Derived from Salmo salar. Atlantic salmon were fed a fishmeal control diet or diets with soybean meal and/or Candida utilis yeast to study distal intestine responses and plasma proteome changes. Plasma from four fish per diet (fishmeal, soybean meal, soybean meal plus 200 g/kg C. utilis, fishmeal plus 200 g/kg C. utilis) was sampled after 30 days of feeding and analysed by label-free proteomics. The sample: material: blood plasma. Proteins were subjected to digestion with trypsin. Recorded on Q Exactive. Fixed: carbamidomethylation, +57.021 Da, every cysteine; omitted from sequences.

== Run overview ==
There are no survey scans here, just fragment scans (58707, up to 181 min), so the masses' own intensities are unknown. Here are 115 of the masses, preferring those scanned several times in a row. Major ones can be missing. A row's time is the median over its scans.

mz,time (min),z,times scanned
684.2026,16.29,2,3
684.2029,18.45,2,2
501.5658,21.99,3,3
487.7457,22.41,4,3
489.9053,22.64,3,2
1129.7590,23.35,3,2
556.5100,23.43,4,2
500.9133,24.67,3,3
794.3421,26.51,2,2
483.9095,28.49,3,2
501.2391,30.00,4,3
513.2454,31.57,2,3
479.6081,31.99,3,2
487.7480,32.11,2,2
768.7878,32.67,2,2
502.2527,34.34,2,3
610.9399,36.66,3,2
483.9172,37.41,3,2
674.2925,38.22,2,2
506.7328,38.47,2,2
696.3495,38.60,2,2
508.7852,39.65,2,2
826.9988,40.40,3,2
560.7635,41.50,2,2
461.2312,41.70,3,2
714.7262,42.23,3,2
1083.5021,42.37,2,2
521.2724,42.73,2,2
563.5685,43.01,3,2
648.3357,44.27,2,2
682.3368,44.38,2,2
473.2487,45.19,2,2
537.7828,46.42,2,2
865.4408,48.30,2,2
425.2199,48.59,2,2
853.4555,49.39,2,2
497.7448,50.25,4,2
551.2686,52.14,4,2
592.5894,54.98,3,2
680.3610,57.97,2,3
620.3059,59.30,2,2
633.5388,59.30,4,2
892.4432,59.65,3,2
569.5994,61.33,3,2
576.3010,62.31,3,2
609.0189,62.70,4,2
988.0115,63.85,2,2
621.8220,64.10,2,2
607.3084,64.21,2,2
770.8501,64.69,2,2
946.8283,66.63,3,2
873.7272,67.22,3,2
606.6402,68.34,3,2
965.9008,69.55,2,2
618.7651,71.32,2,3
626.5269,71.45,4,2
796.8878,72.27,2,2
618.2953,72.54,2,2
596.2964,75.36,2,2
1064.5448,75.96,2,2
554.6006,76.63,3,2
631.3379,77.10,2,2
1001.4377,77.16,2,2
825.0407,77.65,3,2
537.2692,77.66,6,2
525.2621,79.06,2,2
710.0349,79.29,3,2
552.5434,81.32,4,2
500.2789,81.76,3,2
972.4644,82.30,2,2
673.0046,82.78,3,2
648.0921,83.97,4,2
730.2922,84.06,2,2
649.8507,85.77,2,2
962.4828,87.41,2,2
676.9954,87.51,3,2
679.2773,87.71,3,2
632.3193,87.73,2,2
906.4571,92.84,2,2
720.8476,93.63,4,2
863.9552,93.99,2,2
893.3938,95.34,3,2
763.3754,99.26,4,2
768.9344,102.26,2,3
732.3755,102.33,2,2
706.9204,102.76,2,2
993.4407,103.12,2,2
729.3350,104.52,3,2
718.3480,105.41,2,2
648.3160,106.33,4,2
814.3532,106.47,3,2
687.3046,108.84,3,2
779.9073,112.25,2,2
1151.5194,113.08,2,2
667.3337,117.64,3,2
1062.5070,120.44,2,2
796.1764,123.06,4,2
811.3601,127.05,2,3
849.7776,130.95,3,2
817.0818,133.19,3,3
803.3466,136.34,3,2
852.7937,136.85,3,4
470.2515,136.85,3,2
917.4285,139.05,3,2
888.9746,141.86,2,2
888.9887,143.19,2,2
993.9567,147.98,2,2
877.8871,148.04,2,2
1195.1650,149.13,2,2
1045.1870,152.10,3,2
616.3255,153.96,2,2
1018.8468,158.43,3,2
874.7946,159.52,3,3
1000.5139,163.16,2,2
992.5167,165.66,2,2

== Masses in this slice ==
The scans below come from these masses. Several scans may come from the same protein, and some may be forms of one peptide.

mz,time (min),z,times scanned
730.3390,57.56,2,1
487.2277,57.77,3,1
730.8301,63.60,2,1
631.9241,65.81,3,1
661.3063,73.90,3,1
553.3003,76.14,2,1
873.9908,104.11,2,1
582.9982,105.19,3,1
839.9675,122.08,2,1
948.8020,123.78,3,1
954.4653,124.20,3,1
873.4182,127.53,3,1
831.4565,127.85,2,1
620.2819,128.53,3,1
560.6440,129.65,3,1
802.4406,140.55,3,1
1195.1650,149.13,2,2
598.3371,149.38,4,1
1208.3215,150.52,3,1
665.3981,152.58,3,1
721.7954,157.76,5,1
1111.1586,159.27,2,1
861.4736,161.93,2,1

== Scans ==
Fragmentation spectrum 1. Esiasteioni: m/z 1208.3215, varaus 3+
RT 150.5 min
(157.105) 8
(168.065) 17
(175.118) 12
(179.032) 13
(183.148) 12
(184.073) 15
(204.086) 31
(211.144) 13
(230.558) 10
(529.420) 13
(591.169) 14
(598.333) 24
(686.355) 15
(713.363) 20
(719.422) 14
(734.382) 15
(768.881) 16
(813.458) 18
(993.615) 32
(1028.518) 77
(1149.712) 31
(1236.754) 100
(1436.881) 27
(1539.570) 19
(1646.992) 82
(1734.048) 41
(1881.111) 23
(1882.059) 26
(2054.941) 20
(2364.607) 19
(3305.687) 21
Fragment assignments: 175.118 is y1, 183.148 is int. PI-CO, 211.144 is int. PI, 598.333 is b5, 993.615 is y9, 1028.518 is b9, 1149.712 is y11, 1236.754 is y12, 1436.881 is y14, 1646.992 is y16, 1734.048 is y17, 1881.111 is y18
First choice: LYAHLSQSQPM(ox)QN(deam)LLFSPISISGVLTHLLLGAR via the M+1 peak
Estimated confidence: 0.50
Close rivals: LYAHLSQSQPM(ox)QNLLFSPISISGVLTHLLLGAR via the M+2 peak (0.25); LYAHLSQSQPM(ox)Q(deam)NLLFSPISISGVLTHLLLGAR via the M+1 peak (0.15); anything else (0.10)
A deamidated peptide is hard to tell from a heavier isotope of the unmodified one.
From: Plasma protease C1 inhibitor isoform X1 (LOC106609962, A0ABM3F5N5)

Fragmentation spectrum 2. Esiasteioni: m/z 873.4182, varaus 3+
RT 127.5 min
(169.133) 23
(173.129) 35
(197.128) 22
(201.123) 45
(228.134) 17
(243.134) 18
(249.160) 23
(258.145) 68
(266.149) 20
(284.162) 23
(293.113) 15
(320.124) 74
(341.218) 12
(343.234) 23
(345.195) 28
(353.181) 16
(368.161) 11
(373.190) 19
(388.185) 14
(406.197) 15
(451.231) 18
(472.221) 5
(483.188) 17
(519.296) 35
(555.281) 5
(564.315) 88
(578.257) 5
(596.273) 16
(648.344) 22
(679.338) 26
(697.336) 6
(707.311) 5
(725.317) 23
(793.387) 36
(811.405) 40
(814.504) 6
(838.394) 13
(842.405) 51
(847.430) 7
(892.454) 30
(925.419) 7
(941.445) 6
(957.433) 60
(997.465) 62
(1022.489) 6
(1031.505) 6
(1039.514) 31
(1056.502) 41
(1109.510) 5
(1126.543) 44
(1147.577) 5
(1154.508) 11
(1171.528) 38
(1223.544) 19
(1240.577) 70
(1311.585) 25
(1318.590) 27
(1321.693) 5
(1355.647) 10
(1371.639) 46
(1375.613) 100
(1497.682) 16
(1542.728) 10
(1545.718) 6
Fragment assignments: 258.145 is int. SVA, 266.149 is int. SPV-H2O, 284.162 is int. SPV, 320.124 is b3, 368.161 is int. GFY, 373.190 is int. CVI, 406.197 is y6²⁺, 483.188 is b4, 519.296 is y4, 578.257 is b5-H2O, 596.273 is b5, 648.344 is y5, 707.311 is b6-H2O, 725.317 is b6, 793.387 is y6-H2O, 811.405 is y6, 838.394 is b7, 925.419 is b8, 997.465 is y8, 1022.489 is b9, 1223.544 is y10-NH3, 1311.585 is y11, 1497.682 is y13
First choice: DGFYLEISPVSVANEGEYECVIK
Estimated confidence: 0.99
From: Plasma protease C1 inhibitor isoform X1 (LOC106609962, A0ABM3F5N5)

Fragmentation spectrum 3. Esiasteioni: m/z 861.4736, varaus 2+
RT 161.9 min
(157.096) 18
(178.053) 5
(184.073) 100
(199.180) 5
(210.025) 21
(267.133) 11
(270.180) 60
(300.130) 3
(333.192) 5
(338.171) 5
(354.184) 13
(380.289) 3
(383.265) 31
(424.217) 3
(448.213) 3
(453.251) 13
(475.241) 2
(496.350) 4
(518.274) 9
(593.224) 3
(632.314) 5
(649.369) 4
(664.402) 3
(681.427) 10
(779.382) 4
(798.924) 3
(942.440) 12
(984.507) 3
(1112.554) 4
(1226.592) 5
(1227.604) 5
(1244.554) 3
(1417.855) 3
Fragment assignments: 157.096 is b1, 270.180 is b2, 300.130 is int. NGQ, 333.192 is y2, 383.265 is b3, 496.350 is b4, 518.274 is y4, 632.314 is y5, 664.402 is b6-NH3, 681.427 is b6, 779.382 is y6, 942.440 is y7, 1112.554 is y9, 1226.592 is y10, 1227.604 is y10 13C
First choice: (carb)-LLLLNAVYFNGQWK
Estimated confidence: 0.90
From: Plasma protease C1 inhibitor isoform X1 (LOC106609962, A0ABM3F5N5)

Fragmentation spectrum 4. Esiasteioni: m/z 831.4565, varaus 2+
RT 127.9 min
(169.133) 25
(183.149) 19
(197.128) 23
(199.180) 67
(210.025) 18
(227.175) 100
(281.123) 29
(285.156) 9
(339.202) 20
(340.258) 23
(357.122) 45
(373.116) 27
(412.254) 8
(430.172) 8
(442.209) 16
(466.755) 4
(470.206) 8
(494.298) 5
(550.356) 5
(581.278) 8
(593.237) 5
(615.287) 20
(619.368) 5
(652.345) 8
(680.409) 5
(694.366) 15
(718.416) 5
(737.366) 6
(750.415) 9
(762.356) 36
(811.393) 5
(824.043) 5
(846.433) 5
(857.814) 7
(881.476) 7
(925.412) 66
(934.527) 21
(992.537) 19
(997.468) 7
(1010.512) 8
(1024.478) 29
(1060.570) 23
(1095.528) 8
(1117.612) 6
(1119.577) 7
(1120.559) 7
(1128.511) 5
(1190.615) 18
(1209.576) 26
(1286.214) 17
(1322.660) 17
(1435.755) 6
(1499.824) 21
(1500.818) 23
Fragment assignments: 199.180 is a2, 227.175 is b2, 285.156 is int. NAV, 340.258 is b3, 412.254 is int. LLNA, 430.172 is int. FN(-nh3)GQ, 550.356 is b5-NH3, 615.287 is y5, 762.356 is y6, 925.412 is y7, 1024.478 is y8, 1095.528 is y9, 1209.576 is y10, 1322.660 is y11, 1435.755 is y12
First choice: LLLLNAVYFN(-nh3)GQWK
Estimated confidence: 0.50
Close rivals: LLLLNAVYFNGQ(-nh3)WK (0.20); anything else (0.30)
Localization is not certain.
From: Plasma protease C1 inhibitor isoform X1 (LOC106609962, A0ABM3F5N5), if the peptide is right

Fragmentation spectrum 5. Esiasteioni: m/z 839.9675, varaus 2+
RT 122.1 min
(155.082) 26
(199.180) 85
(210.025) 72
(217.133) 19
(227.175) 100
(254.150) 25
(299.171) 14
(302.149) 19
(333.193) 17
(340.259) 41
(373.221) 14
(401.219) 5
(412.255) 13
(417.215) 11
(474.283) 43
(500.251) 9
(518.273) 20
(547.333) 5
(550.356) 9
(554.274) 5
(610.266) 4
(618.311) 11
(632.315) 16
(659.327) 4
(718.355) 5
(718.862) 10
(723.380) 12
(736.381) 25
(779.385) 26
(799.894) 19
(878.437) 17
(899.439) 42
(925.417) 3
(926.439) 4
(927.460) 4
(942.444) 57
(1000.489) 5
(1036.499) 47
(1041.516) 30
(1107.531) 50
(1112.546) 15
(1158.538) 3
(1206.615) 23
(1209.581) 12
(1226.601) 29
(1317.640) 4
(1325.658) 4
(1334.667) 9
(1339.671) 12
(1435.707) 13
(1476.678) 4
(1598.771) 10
Against scan 3, this peptide measures about 43.01 Da lighter. The peaks in common include that scan's y2, y4, y5, y6, y7, y9 and y10. Shifted by that mass: that scan's b2 to 227.175, b3 to 340.259.
Fragment assignments: 199.180 is a2, 227.175 is b2, 299.171 is int. LNA, 333.193 is y2, 340.259 is b3, 412.255 is int. LLNA, 518.273 is y4, 550.356 is b5-NH3, 632.315 is y5, 779.385 is y6, 925.417 is y7-NH3, 942.444 is y7, 1041.516 is y8, 1112.546 is y9, 1209.581 is y10-NH3, 1226.601 is y10, 1339.671 is y11
First choice: LLLLNAVYFNGQWK
Estimated confidence: 0.99
From: Plasma protease C1 inhibitor isoform X1 (LOC106609962, A0ABM3F5N5)

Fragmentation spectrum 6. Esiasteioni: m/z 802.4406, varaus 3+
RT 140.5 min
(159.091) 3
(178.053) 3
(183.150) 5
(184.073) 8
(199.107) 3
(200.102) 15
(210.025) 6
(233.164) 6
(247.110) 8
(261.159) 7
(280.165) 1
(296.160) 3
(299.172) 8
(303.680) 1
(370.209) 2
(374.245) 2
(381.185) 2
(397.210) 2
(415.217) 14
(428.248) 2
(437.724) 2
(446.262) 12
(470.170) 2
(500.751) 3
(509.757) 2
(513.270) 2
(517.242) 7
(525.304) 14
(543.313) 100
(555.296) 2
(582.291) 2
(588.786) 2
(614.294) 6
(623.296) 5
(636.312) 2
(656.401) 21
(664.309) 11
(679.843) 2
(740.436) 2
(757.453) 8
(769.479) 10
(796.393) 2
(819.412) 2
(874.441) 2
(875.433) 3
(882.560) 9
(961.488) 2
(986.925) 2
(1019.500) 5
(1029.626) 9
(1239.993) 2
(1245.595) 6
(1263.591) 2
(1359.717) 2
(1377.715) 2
Fragment assignments: 199.107 is int. PT, 200.102 is b2, 233.164 is int. LF-CO, 261.159 is int. LF, 296.160 is int. PPT, 299.172 is b3, 370.209 is b4, 374.245 is int. LFI, 397.210 is int. PPTT, 428.248 is y4-H2O, 446.262 is y4, 517.242 is b5, 525.304 is y5-H2O, 543.313 is y5, 636.312 is a6, 656.401 is y6, 664.309 is b6, 769.479 is y7, 874.441 is b8, 882.560 is y8, 961.488 is b9, 1029.626 is y9, 1245.595 is b13-H2O, 1263.591 is b13
First choice: AQVAM(ox)FPLSGASSLFILLPPTTK
Estimated confidence: 0.99
From: Plasma protease C1 inhibitor isoform X1 (LOC106609962, A0ABM3F5N5)

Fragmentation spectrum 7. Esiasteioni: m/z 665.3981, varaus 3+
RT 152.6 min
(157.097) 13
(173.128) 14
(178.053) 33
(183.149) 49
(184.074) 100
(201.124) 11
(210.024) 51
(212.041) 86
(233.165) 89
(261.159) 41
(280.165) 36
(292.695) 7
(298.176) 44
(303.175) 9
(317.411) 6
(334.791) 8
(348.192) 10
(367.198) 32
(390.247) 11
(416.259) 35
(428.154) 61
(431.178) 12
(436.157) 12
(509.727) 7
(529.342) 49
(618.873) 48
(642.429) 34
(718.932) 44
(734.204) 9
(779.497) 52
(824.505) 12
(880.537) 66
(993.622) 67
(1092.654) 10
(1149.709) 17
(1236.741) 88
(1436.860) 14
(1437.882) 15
Fragment assignments: 157.097 is int. GV, 173.128 is int. IS-CO, 201.124 is int. IS, 233.165 is a2, 261.159 is b2, 280.165 is int. SPI-H2O, 298.176 is int. SPI, 303.175 is y3, 348.192 is b3, 390.247 is y7²⁺, 416.259 is y4, 529.342 is y5, 618.873 is y12²⁺, 642.429 is y6, 718.932 is y14²⁺, 779.497 is y7, 880.537 is y8, 993.622 is y9, 1149.709 is y11, 1236.741 is y12, 1436.860 is y14
First choice: LFSPISISGVLTHLLLGAR
Estimated confidence: 0.99
From: Plasma protease C1 inhibitor isoform X1 (LOC106609962, A0ABM3F5N5)

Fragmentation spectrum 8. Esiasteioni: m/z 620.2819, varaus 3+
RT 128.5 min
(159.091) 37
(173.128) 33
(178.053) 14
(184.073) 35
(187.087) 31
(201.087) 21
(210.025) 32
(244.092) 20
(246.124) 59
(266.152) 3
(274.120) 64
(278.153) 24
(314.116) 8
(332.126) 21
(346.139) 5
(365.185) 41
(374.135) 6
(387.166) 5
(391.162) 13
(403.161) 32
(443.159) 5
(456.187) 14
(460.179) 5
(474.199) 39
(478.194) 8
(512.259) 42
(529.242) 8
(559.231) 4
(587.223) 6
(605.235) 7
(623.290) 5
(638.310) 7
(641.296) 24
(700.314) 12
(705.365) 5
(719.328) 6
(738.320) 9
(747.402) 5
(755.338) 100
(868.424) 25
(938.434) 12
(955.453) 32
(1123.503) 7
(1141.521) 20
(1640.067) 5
Fragment assignments: 159.091 is immonium W, 201.087 is int. EA, 244.092 is int. NE, 246.124 is a2, 274.120 is b2, 278.153 is y2, 314.116 is int. EAM-H2O, 332.126 is int. EAM, 365.185 is y3, 387.166 is int. WEA, 391.162 is int. NEF, 403.161 is b3, 456.187 is b4-H2O, 474.199 is b4, 478.194 is int. NEFS, 512.259 is y4, 529.242 is y14³⁺, 587.223 is b5-H2O, 605.235 is b5, 623.290 is y5-H2O, 641.296 is y5, 700.314 is b6-H2O, 738.320 is y6-NH3, 755.338 is y6, 868.424 is y7, 938.434 is y8-NH3, 955.453 is y8, 1123.503 is y10-H2O, 1141.521 is y10
First choice: SWEAMLGESLNEFSMK
Estimated confidence: 0.99
From: Plasma protease C1 inhibitor isoform X1 (LOC106609962, A0ABM3F5N5)

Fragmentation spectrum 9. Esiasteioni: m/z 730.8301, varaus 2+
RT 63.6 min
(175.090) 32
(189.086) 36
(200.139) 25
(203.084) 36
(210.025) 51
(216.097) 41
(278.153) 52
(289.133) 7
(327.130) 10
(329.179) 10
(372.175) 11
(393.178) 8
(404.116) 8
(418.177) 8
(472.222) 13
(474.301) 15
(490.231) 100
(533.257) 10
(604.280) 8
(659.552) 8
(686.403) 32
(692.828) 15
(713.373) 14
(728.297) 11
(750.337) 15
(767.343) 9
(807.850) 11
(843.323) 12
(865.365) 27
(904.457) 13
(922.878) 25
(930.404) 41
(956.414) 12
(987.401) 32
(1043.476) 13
Fragment assignments: 175.090 is a2, 203.084 is b2, 278.153 is y2, 327.130 is int. NPN(deam), 329.179 is int. SQI, 393.178 is y3, 418.177 is b4, 472.222 is y4-H2O, 490.231 is y4, 604.280 is y5, 767.343 is y6, 930.404 is y7, 1043.476 is y8
First choice: MASQIYYNPN(deam)MK
Estimated confidence: 0.99
From: Plasma protease C1 inhibitor isoform X1 (LOC106609962, A0ABM3F5N5)

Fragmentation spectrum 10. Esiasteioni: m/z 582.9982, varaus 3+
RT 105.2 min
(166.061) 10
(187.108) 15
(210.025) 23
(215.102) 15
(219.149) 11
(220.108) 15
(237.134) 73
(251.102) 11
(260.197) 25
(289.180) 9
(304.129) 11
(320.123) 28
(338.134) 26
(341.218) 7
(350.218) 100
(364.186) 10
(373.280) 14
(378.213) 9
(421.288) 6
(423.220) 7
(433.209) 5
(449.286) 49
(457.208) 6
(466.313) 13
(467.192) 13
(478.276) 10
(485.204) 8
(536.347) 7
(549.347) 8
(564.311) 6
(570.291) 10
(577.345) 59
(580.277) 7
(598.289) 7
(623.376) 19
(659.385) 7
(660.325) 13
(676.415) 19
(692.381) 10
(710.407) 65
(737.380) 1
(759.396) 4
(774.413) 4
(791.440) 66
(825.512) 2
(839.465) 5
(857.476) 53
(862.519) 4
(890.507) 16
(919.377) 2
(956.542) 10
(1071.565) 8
Fragment assignments: 187.108 is int. VD-CO, 215.102 is int. VD, 237.134 is b2, 251.102 is int. SY, 260.197 is y2, 320.123 is int. SSY-H2O, 338.134 is int. SSY, 341.218 is int. IVQ, 350.218 is b3, 364.186 is int. SYI, 373.280 is y3, 421.288 is a4, 449.286 is b4, 478.276 is int. HIVQ, 485.204 is int. FSSY, 536.347 is y4, 549.347 is a5, 577.345 is b5, 623.376 is y5, 659.385 is b6-NH3, 676.415 is b6, 710.407 is y6, 774.413 is b7-NH3, 791.440 is b7, 839.465 is y7-H2O, 857.476 is y7, 862.519 is a8, 890.507 is b8, 956.542 is y8, 1071.565 is y9
First choice: VHIVQVDVFSSYILK
Estimated confidence: 0.99
From: Plasma protease C1 inhibitor isoform X1 (LOC106609962, A0ABM3F5N5)

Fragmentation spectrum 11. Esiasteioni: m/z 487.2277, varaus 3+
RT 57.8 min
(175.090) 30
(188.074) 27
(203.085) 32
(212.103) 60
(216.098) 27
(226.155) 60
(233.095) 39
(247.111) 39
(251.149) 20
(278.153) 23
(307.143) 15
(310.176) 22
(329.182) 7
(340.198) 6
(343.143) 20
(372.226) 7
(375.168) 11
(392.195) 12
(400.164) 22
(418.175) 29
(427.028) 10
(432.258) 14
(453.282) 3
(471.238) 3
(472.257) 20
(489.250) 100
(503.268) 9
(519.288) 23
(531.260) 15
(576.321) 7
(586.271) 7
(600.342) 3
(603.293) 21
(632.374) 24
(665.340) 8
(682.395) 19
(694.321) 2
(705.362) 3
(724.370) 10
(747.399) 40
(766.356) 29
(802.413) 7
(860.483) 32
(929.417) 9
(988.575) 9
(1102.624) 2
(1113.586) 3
Relative to scan 9, this peptide measures about 0.98 Da lighter. Recurring here: scan 9's b2, b4 and y2. Moved by the same mass: scan 9's y3 to 392.195, y4 to 489.250, y5 to 603.293, y6 to 766.356, y7 to 929.417.
Fragment assignments: 175.090 is a2, 203.085 is b2, 278.153 is y2, 329.182 is int. SQI, 343.143 is int. PNM, 375.168 is y3-NH3, 392.195 is y3, 400.164 is b4-H2O, 418.175 is b4, 471.238 is y4-H2O, 489.250 is y4, 503.268 is a5, 531.260 is b5, 586.271 is y5-NH3, 603.293 is y5, 694.321 is b6, 766.356 is y6, 929.417 is y7
First choice: MASQIYYNPNMK
Estimated confidence: 0.99
From: Plasma protease C1 inhibitor isoform X1 (LOC106609962, A0ABM3F5N5)
Probably co-isolated: MEPNKLDLSGSLR [z=3] - 432.258 is y4, 519.288 is y5, 632.374 is y6, 747.399 is y7, 860.483 is y8, 988.575 is y9, 1102.624 is y10

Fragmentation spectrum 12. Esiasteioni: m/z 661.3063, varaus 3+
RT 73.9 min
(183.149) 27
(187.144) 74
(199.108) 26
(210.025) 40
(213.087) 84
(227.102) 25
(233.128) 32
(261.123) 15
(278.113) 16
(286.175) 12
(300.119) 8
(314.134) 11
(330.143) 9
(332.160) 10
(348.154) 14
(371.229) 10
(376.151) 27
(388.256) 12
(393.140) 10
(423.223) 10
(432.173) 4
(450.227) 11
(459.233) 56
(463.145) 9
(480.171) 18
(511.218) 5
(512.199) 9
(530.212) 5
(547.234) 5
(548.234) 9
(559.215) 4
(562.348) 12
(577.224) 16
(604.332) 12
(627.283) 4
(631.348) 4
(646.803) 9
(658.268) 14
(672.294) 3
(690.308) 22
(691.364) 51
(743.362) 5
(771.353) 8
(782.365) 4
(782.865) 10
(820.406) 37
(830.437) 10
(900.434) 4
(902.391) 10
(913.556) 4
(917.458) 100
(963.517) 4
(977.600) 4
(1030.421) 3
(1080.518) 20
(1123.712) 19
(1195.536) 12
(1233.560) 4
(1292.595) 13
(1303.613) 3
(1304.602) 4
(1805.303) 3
Fragment assignments: 199.108 is int. PE-CO, 213.087 is int. PD, 227.102 is int. PE, 233.128 is int. YP-CO, 261.123 is int. YP, 278.113 is b2, 300.119 is int. DSP, 314.134 is int. PES, 371.229 is y3-NH3, 376.151 is int. PDY, 388.256 is y3, 393.140 is b3, 423.223 is int. PIPD, 432.173 is int. SSEQ, 450.227 is y8-H2O²⁺, 459.233 is y8²⁺, 463.145 is b4-NH3, 480.171 is b4, 530.212 is int. PESSE, 559.215 is b5-H2O, 577.224 is b5, 604.332 is y5, 646.803 is y11²⁺, 658.268 is int. PESSEQ, 672.294 is b6-H2O, 690.308 is b6, 691.364 is y6, 743.362 is y13-NH3²⁺, 820.406 is y7, 900.434 is y8-NH3, 902.391 is b8, 917.458 is y8, 1080.518 is y9, 1195.536 is y10, 1292.595 is y11
First choice: YNDSPIPDYPESSEQLK
Estimated confidence: 0.99
From: Plasma protease C1 inhibitor isoform X1 (LOC106609962, A0ABM3F5N5)

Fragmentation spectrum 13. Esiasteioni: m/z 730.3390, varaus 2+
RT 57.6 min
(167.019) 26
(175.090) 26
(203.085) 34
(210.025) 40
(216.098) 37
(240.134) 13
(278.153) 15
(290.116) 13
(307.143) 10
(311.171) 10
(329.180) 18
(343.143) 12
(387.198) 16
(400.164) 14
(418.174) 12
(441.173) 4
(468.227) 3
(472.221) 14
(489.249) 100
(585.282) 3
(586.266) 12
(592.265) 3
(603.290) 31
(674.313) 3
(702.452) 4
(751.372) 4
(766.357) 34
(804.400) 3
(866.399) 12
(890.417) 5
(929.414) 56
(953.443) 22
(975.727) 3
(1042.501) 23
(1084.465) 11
The same neutral mass as scan 11, at another charge and at about the same time. The peaks in common include scan 11's b2, b4, y2, y4, y5, y6 and y7.
Fragment assignments: 175.090 is a2, 203.085 is b2, 216.098 is int. SQ, 278.153 is y2, 290.116 is b3, 311.171 is int. SQI-H2O, 329.180 is int. SQI, 343.143 is int. PNM, 400.164 is b4-H2O, 418.174 is b4, 441.173 is int. YYN, 472.221 is y4-NH3, 489.249 is y4, 586.266 is y5-NH3, 603.290 is y5, 766.357 is y6, 929.414 is y7, 1042.501 is y8
First choice: MASQIYYNPNMK
Estimated confidence: 0.99
From: Plasma protease C1 inhibitor isoform X1 (LOC106609962, A0ABM3F5N5)

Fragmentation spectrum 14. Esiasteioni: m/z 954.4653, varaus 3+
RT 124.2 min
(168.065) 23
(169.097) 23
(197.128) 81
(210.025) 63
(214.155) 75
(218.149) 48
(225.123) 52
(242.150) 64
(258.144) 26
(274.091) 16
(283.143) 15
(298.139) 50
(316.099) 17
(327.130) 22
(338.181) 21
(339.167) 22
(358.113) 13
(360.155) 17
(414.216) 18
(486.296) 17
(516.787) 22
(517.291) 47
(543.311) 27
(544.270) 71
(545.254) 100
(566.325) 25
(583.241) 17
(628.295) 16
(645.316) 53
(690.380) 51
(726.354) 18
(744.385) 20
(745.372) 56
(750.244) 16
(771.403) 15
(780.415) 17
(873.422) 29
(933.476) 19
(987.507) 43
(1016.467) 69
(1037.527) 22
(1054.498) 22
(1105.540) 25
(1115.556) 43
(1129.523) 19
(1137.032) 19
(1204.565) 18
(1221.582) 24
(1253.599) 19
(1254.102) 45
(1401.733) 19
Fragment assignments: 214.155 is a2, 225.123 is b2-NH3, 242.150 is b2, 258.144 is y2-H2O, 298.139 is int. PAE, 338.181 is b3-H2O, 339.167 is b3-NH3, 486.296 is y4, 543.311 is y5, 690.380 is y6, 771.403 is y13-H2O²⁺, 780.415 is y13²⁺, 1204.565 is y21²⁺
First choice: QLNPAETGEM(ox)VDGDRLEWLFGPLEK via the M+1 peak
Estimated confidence: 0.85
Close rivals: anything else (0.15)
From: Plasma protease C1 inhibitor isoform X1 (LOC106609962, A0ABM3F5N5)

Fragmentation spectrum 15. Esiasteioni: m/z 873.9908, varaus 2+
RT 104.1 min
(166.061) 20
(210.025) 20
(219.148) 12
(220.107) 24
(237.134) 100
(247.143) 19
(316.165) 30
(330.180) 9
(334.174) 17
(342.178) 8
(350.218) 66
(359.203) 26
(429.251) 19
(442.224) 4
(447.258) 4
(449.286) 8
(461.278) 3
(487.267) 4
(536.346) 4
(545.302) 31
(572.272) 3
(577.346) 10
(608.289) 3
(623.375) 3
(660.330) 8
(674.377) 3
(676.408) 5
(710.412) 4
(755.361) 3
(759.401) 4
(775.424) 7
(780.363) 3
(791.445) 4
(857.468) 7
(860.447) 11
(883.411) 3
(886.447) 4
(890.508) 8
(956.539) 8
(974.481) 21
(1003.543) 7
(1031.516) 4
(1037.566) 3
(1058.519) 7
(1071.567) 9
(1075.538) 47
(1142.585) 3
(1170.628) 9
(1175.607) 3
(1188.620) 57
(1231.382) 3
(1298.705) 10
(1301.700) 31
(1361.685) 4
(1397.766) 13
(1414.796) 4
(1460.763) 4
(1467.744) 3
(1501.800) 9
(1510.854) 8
The same neutral mass as scan 10, at another charge. The peaks in common include scan 10's b7, b8, y4, y5, y6, y7, y8 and y9.
Fragment assignments: 237.134 is b2, 316.165 is int. VFS-H2O, 334.174 is int. VFS, 350.218 is b3, 449.286 is b4, 536.346 is y4, 577.346 is b5, 623.375 is y5, 676.408 is b6, 710.412 is y6, 791.445 is b7, 857.468 is y7, 890.508 is b8, 956.539 is y8, 1037.566 is b9, 1071.567 is y9, 1170.628 is y10, 1298.705 is y11, 1397.766 is y12, 1510.854 is y13
First choice: VHIVQVDVFSSYILK
Estimated confidence: 0.99
From: Plasma protease C1 inhibitor isoform X1 (LOC106609962, A0ABM3F5N5)

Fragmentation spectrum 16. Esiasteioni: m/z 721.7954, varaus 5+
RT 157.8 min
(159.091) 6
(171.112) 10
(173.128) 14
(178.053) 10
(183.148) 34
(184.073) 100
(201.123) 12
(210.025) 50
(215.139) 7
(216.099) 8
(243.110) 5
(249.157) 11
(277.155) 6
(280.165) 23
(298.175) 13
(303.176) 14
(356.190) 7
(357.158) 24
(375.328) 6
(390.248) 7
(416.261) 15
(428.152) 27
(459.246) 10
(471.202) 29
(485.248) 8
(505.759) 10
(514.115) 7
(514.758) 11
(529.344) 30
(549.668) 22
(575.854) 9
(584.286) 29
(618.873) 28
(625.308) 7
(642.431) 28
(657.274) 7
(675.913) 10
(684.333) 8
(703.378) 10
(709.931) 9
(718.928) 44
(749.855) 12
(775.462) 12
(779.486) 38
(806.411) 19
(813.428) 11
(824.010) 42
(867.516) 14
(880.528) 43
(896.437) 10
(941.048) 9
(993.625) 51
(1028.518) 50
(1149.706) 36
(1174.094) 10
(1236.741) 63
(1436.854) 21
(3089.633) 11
Against scan 7, the neutral mass is about 1610.77 Da heavier. Recurring here: scan 7's y7²⁺, y8, y9, y11, y12, y12²⁺, y14 and y14²⁺.
Fragment assignments: 171.112 is int. LG, 173.128 is int. LS-CO, 201.123 is int. LS, 215.139 is int. LT, 216.099 is int. SQ, 243.110 is int. QN, 249.157 is a2, 277.155 is b2, 280.165 is int. SPI-H2O, 298.175 is int. SPI, 303.176 is y3, 356.190 is int. QNL, 357.158 is int. QPM, 390.248 is y7²⁺, 416.261 is y4, 471.202 is int. PMQN, 485.248 is b4, 505.759 is b9-H2O²⁺, 514.758 is b9²⁺, 529.344 is y5, 549.668 is y16³⁺, 584.286 is int. PMQNL, 618.873 is y12²⁺, 642.431 is y6, 684.333 is b12-NH3²⁺, 709.931 is y14-H2O²⁺, 718.928 is y14²⁺, 749.855 is b13²⁺, 775.462 is y15²⁺, 779.486 is y7, 806.411 is b14²⁺, 813.428 is b7, 824.010 is y16²⁺, 867.516 is y17²⁺, 880.528 is y8, 941.048 is y18²⁺, 993.625 is y9, 1028.518 is b9, 1149.706 is y11, 1236.741 is y12, 1436.854 is y14
First choice: LYAHLSQSQPMQNLLFSPISISGVLTHLLLGAR
Estimated confidence: 0.90
From: Plasma protease C1 inhibitor isoform X1 (LOC106609962, A0ABM3F5N5)

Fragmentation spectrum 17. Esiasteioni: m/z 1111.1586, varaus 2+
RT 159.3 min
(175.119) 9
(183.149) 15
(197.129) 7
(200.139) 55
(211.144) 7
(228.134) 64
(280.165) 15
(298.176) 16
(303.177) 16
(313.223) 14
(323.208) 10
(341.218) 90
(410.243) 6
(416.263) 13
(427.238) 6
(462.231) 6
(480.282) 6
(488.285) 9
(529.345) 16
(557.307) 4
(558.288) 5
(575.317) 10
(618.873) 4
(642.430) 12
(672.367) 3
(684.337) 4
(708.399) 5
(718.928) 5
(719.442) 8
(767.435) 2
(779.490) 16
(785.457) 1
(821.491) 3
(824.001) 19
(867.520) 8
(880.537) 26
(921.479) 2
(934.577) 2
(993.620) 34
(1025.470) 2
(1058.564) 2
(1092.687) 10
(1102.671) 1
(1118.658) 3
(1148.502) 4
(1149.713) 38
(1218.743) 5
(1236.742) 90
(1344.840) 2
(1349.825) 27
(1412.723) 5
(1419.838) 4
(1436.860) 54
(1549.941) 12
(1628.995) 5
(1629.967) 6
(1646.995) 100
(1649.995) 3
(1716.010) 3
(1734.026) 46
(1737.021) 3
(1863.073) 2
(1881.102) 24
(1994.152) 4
Relative to scan 7, this peptide measures about 227.13 Da heavier. Recurring here: scan 7's y7, y8, y9, y11, y12, y12²⁺, y14 and y14²⁺. Shifted by that mass: scan 7's b2 to 488.285 (b4 here), b3 to 575.317 (b5 here).
Fragment assignments: 175.119 is y1, 183.149 is int. PI-CO, 200.139 is a2, 211.144 is int. PI, 228.134 is b2, 280.165 is int. SPI-H2O, 298.176 is int. SPI, 303.177 is y3, 313.223 is a3, 323.208 is b3-H2O, 341.218 is b3, 416.263 is y4, 488.285 is b4, 529.345 is y5, 557.307 is b5-H2O, 558.288 is b5-NH3, 575.317 is b5, 618.873 is y12²⁺, 642.430 is y6, 672.367 is b6, 718.928 is y14²⁺, 779.490 is y7, 785.457 is b7, 824.001 is y16²⁺, 867.520 is y17²⁺, 880.537 is y8, 993.620 is y9, 1092.687 is y10, 1149.713 is y11, 1236.742 is y12, 1349.825 is y13, 1419.838 is y14-NH3, 1436.860 is y14, 1549.941 is y15, 1628.995 is y16-H2O, 1629.967 is y16-NH3, 1646.995 is y16, 1716.010 is y17-H2O, 1734.026 is y17, 1863.073 is y18-H2O, 1881.102 is y18
First choice: NLLFSPISISGVLTHLLLGAR
Estimated confidence: 0.99
From: Plasma protease C1 inhibitor isoform X1 (LOC106609962, A0ABM3F5N5)

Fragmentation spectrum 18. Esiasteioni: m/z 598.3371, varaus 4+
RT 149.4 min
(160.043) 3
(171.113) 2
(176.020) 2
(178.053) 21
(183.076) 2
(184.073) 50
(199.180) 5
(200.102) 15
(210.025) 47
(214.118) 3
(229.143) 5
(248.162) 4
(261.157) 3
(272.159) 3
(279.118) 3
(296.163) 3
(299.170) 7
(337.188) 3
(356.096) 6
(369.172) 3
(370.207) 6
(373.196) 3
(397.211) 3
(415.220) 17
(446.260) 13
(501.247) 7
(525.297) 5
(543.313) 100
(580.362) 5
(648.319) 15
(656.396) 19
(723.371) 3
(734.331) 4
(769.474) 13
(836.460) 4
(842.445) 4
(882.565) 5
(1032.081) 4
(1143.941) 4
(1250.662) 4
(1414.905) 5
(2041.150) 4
Fragment assignments: 171.113 is int. VA, 183.076 is b2-NH3, 200.102 is b2, 248.162 is y2, 261.157 is int. LF, 272.159 is y5²⁺, 279.118 is int. MF, 299.170 is b3, 370.207 is b4, 446.260 is y4, 501.247 is b5, 525.297 is y5-H2O, 543.313 is y5, 648.319 is b6, 656.396 is y6, 769.474 is y7, 882.565 is y8
First choice: AQVAMFPLSGASSLFILLPPTTK via the M+1 peak
Estimated confidence: 0.99
From: Plasma protease C1 inhibitor isoform X1 (LOC106609962, A0ABM3F5N5)

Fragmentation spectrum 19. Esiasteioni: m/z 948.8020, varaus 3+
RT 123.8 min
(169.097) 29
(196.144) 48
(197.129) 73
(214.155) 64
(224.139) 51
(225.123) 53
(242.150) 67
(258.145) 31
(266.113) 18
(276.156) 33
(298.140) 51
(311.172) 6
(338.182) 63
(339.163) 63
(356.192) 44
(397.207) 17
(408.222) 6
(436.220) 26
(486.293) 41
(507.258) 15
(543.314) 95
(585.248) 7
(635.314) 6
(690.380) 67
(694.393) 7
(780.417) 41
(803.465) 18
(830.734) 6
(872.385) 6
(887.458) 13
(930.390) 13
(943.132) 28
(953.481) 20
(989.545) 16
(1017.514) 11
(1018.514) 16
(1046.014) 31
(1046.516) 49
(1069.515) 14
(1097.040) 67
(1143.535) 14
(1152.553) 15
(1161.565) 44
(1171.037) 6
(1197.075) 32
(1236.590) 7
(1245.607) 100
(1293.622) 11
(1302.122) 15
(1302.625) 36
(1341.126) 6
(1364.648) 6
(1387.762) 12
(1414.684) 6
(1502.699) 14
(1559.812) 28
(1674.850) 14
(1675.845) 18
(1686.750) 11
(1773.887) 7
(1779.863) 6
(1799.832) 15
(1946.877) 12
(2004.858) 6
Fragment assignments: 169.097 is int. PA, 214.155 is a2, 224.139 is b2-H2O, 225.123 is b2-NH3, 242.150 is b2, 258.145 is y2-H2O, 276.156 is y2, 298.140 is int. PAE, 338.182 is b3-H2O, 339.163 is b3-NH3, 356.192 is b3, 397.207 is int. GPLE, 436.220 is b4-NH3, 486.293 is y4, 507.258 is b5-NH3, 543.314 is y5, 585.248 is int. PAETGE, 635.314 is b6-H2O, 690.380 is y6, 694.393 is y11²⁺, 780.417 is y13²⁺, 803.465 is y7, 887.458 is y15²⁺, 943.132 is parent-NH3³⁺, 989.545 is y8, 1017.514 is y17²⁺, 1046.014 is y18²⁺, 1046.516 is y18²⁺ 13C, 1171.037 is b21-H2O²⁺, 1236.590 is y22-NH3²⁺, 1293.622 is y23-NH3²⁺, 1302.122 is y23²⁺, 1302.625 is y23²⁺ 13C, 1341.126 is b24-NH3²⁺, 1387.762 is y11, 1559.812 is y13, 1674.850 is y14, 1675.845 is y14 13C
First choice: QLNPAETGEMVDGDRLEWLFGPLEK
Estimated confidence: 0.99
From: Plasma protease C1 inhibitor isoform X1 (LOC106609962, A0ABM3F5N5)

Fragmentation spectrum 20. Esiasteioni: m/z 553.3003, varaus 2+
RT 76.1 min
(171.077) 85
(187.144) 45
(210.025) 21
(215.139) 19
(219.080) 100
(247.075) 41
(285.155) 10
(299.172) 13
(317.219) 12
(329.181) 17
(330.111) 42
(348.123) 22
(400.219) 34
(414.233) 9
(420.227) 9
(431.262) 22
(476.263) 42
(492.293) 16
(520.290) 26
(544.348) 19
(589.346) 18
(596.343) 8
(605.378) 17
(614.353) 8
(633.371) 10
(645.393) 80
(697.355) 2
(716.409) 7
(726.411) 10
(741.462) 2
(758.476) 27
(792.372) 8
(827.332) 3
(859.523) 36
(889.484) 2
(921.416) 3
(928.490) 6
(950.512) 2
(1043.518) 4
Fragment assignments: 187.144 is int. TI-CO, 215.139 is int. TI, 219.080 is a2, 247.075 is b2, 285.155 is int. NAV, 299.172 is int. LNA, 317.219 is y3, 329.181 is int. TLN, 330.111 is b3-H2O, 348.123 is b3, 400.219 is int. TLNA, 414.233 is y4-NH3, 431.262 is y4, 544.348 is y5, 645.393 is y6, 758.476 is y7, 859.523 is y8
First choice: DMTITLNAVK
Estimated confidence: 0.99
From: Plasma protease C1 inhibitor isoform X1 (LOC106609962, A0ABM3F5N5)

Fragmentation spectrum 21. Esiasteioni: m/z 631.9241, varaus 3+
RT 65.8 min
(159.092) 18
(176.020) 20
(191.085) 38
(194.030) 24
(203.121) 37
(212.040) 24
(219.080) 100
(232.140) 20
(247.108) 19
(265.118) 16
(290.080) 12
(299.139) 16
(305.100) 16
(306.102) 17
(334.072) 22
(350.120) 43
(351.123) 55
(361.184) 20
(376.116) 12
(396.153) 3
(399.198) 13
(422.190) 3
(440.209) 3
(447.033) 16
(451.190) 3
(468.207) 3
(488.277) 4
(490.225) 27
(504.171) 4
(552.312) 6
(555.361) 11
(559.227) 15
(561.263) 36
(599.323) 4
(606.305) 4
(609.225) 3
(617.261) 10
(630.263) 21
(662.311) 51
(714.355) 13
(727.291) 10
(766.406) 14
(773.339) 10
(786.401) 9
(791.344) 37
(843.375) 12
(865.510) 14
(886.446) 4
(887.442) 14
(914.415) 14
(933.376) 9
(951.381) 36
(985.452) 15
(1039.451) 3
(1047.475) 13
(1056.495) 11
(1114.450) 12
Fragment assignments: 232.140 is y2, 361.184 is y3, 376.116 is b3, 490.225 is y4, 504.171 is b5, 561.263 is y5, 617.261 is b6, 662.311 is y6, 773.339 is y7-H2O, 791.344 is y7, 933.376 is y8-H2O, 951.381 is y8, 1114.450 is y9
First choice: MEDAGIYYCETAEEGR
Estimated confidence: 0.99
From: Plasma protease C1 inhibitor isoform X1 (LOC106609962, A0ABM3F5N5)

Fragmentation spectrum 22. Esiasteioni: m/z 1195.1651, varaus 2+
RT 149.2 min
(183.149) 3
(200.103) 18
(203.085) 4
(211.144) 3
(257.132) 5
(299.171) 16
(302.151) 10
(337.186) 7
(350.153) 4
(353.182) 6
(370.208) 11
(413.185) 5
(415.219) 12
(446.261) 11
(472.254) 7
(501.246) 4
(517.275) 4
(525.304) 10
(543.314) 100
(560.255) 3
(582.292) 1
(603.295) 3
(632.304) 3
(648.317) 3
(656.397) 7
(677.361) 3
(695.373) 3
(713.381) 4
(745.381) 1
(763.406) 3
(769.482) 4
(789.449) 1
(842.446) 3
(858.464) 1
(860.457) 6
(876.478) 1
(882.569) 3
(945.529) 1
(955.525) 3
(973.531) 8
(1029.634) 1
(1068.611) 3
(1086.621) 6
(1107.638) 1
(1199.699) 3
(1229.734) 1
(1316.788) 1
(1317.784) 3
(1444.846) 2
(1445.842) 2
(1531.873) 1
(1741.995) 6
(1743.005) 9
Against scan 6, the neutral mass is about 15.98 Da lighter. The peaks in common include scan 6's b3, b4, y4, y5, y6, y7, y8 and y9. Moved by the same mass: that scan's b5 to 501.246, b6 to 648.317.
Fragment assignments: 183.149 is int. PL-CO, 200.103 is b2, 203.085 is int. AM, 211.144 is int. PL, 299.171 is b3, 302.151 is int. VAM, 350.153 is int. AMF, 353.182 is b4-NH3, 370.208 is b4, 446.261 is y4, 501.246 is b5, 525.304 is y5-H2O, 543.314 is y5, 648.317 is b6, 656.397 is y6, 769.482 is y7, 882.569 is y8, 1029.634 is y9, 1086.621 is y21-H2O²⁺, 1316.788 is y12, 1444.846 is y14, 1445.842 is y14 13C, 1531.873 is y15, 1741.995 is y17, 1743.005 is y17 13C
First choice: AQVAMFPLSGASSLFILLPPTTK
Estimated confidence: 0.99
From: Plasma protease C1 inhibitor isoform X1 (LOC106609962, A0ABM3F5N5)

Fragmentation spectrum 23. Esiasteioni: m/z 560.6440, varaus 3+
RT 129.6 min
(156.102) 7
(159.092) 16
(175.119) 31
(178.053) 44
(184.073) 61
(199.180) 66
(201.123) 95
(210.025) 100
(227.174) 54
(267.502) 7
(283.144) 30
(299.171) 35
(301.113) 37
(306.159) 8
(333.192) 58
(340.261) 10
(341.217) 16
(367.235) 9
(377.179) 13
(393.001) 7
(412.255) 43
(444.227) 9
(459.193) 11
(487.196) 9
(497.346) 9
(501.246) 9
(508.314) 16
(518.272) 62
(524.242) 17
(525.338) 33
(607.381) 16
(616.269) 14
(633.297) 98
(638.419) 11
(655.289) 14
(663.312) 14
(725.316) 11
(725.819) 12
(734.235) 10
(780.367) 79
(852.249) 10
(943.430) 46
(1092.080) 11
Compared with scan 5, the neutral mass is about 0.99 Da heavier. The peaks in common include scan 5's b2, b3, y2 and y4. Shifted by that mass: scan 5's y5 to 633.297, y6 to 780.367, y7 to 943.430.
Fragment assignments: 159.092 is immonium W, 199.180 is a2, 227.174 is b2, 299.171 is int. LNA, 301.113 is int. N(deam)GQ, 333.192 is y2, 340.261 is b3, 341.217 is int. LLN, 412.255 is int. LLNA, 444.227 is y3-NH3, 487.196 is int. N(deam)GQW, 501.246 is y4-NH3, 518.272 is y4, 616.269 is y5-NH3, 633.297 is y5, 638.419 is b6, 780.367 is y6, 943.430 is y7
First choice: LLLLNAVYFN(deam)GQWK
Estimated confidence: 0.99
From: Plasma protease C1 inhibitor isoform X1 (LOC106609962, A0ABM3F5N5)

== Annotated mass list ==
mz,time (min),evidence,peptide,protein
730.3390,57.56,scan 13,MASQIYYNPNMK,Plasma protease C1 inhibitor isoform X1 (A0ABM3F5N5)
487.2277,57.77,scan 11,MASQIYYNPNMK,Plasma protease C1 inhibitor isoform X1 (A0ABM3F5N5)
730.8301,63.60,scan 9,MASQIYYNPN(deam)MK,Plasma protease C1 inhibitor isoform X1 (A0ABM3F5N5)
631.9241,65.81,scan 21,MEDAGIYYCETAEEGR,Plasma protease C1 inhibitor isoform X1 (A0ABM3F5N5)
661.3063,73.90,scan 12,YNDSPIPDYPESSEQLK,Plasma protease C1 inhibitor isoform X1 (A0ABM3F5N5)
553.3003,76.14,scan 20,DMTITLNAVK,Plasma protease C1 inhibitor isoform X1 (A0ABM3F5N5)
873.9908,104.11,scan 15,VHIVQVDVFSSYILK,Plasma protease C1 inhibitor isoform X1 (A0ABM3F5N5)
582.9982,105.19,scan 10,VHIVQVDVFSSYILK,Plasma protease C1 inhibitor isoform X1 (A0ABM3F5N5)
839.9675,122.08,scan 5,LLLLNAVYFNGQWK,Plasma protease C1 inhibitor isoform X1 (A0ABM3F5N5)
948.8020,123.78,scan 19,QLNPAETGEMVDGDRLEWLFGPLEK,Plasma protease C1 inhibitor isoform X1 (A0ABM3F5N5)
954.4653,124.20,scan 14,QLNPAETGEM(ox)VDGDRLEWLFGPLEK via the M+1 peak,Plasma protease C1 inhibitor isoform X1 (A0ABM3F5N5)
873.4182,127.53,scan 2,DGFYLEISPVSVANEGEYECVIK,Plasma protease C1 inhibitor isoform X1 (A0ABM3F5N5)
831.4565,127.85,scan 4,LLLLNAVYFN(-nh3)GQWK (uncertain),"Plasma protease C1 inhibitor isoform X1 (A0ABM3F5N5), if the peptide is right"
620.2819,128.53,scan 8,SWEAMLGESLNEFSMK,Plasma protease C1 inhibitor isoform X1 (A0ABM3F5N5)
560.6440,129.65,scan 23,LLLLNAVYFN(deam)GQWK,Plasma protease C1 inhibitor isoform X1 (A0ABM3F5N5)
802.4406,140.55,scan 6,AQVAM(ox)FPLSGASSLFILLPPTTK,Plasma protease C1 inhibitor isoform X1 (A0ABM3F5N5)
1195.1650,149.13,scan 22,AQVAMFPLSGASSLFILLPPTTK,Plasma protease C1 inhibitor isoform X1 (A0ABM3F5N5)
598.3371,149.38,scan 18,AQVAMFPLSGASSLFILLPPTTK via the M+1 peak,Plasma protease C1 inhibitor isoform X1 (A0ABM3F5N5)
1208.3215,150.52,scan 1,LYAHLSQSQPM(ox)QN(deam)LLFSPISISGVLTHLLLGAR via the M+1 peak (uncertain),Plasma protease C1 inhibitor isoform X1 (A0ABM3F5N5)
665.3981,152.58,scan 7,LFSPISISGVLTHLLLGAR,Plasma protease C1 inhibitor isoform X1 (A0ABM3F5N5)
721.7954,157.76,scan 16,LYAHLSQSQPMQNLLFSPISISGVLTHLLLGAR,Plasma protease C1 inhibitor isoform X1 (A0ABM3F5N5)
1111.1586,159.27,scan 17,NLLFSPISISGVLTHLLLGAR,Plasma protease C1 inhibitor isoform X1 (A0ABM3F5N5)
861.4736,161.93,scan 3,(carb)-LLLLNAVYFNGQWK,Plasma protease C1 inhibitor isoform X1 (A0ABM3F5N5)

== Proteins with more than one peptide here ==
- Scans 1, 2, 3, 5, 6, 7, 8, 9, 10, 11, 12, 13, 14, 15, 16, 17, 18, 19, 20, 21, 22 and 23: 13 peptides of Plasma protease C1 inhibitor isoform X1 (LOC106609962, A0ABM3F5N5). These scans cover residues 56-72, 76-98, 107-121, 158-208, 248-296, 333-344, 400-413 and 455-477 of its 612 residues. Scan 4 may belong here too.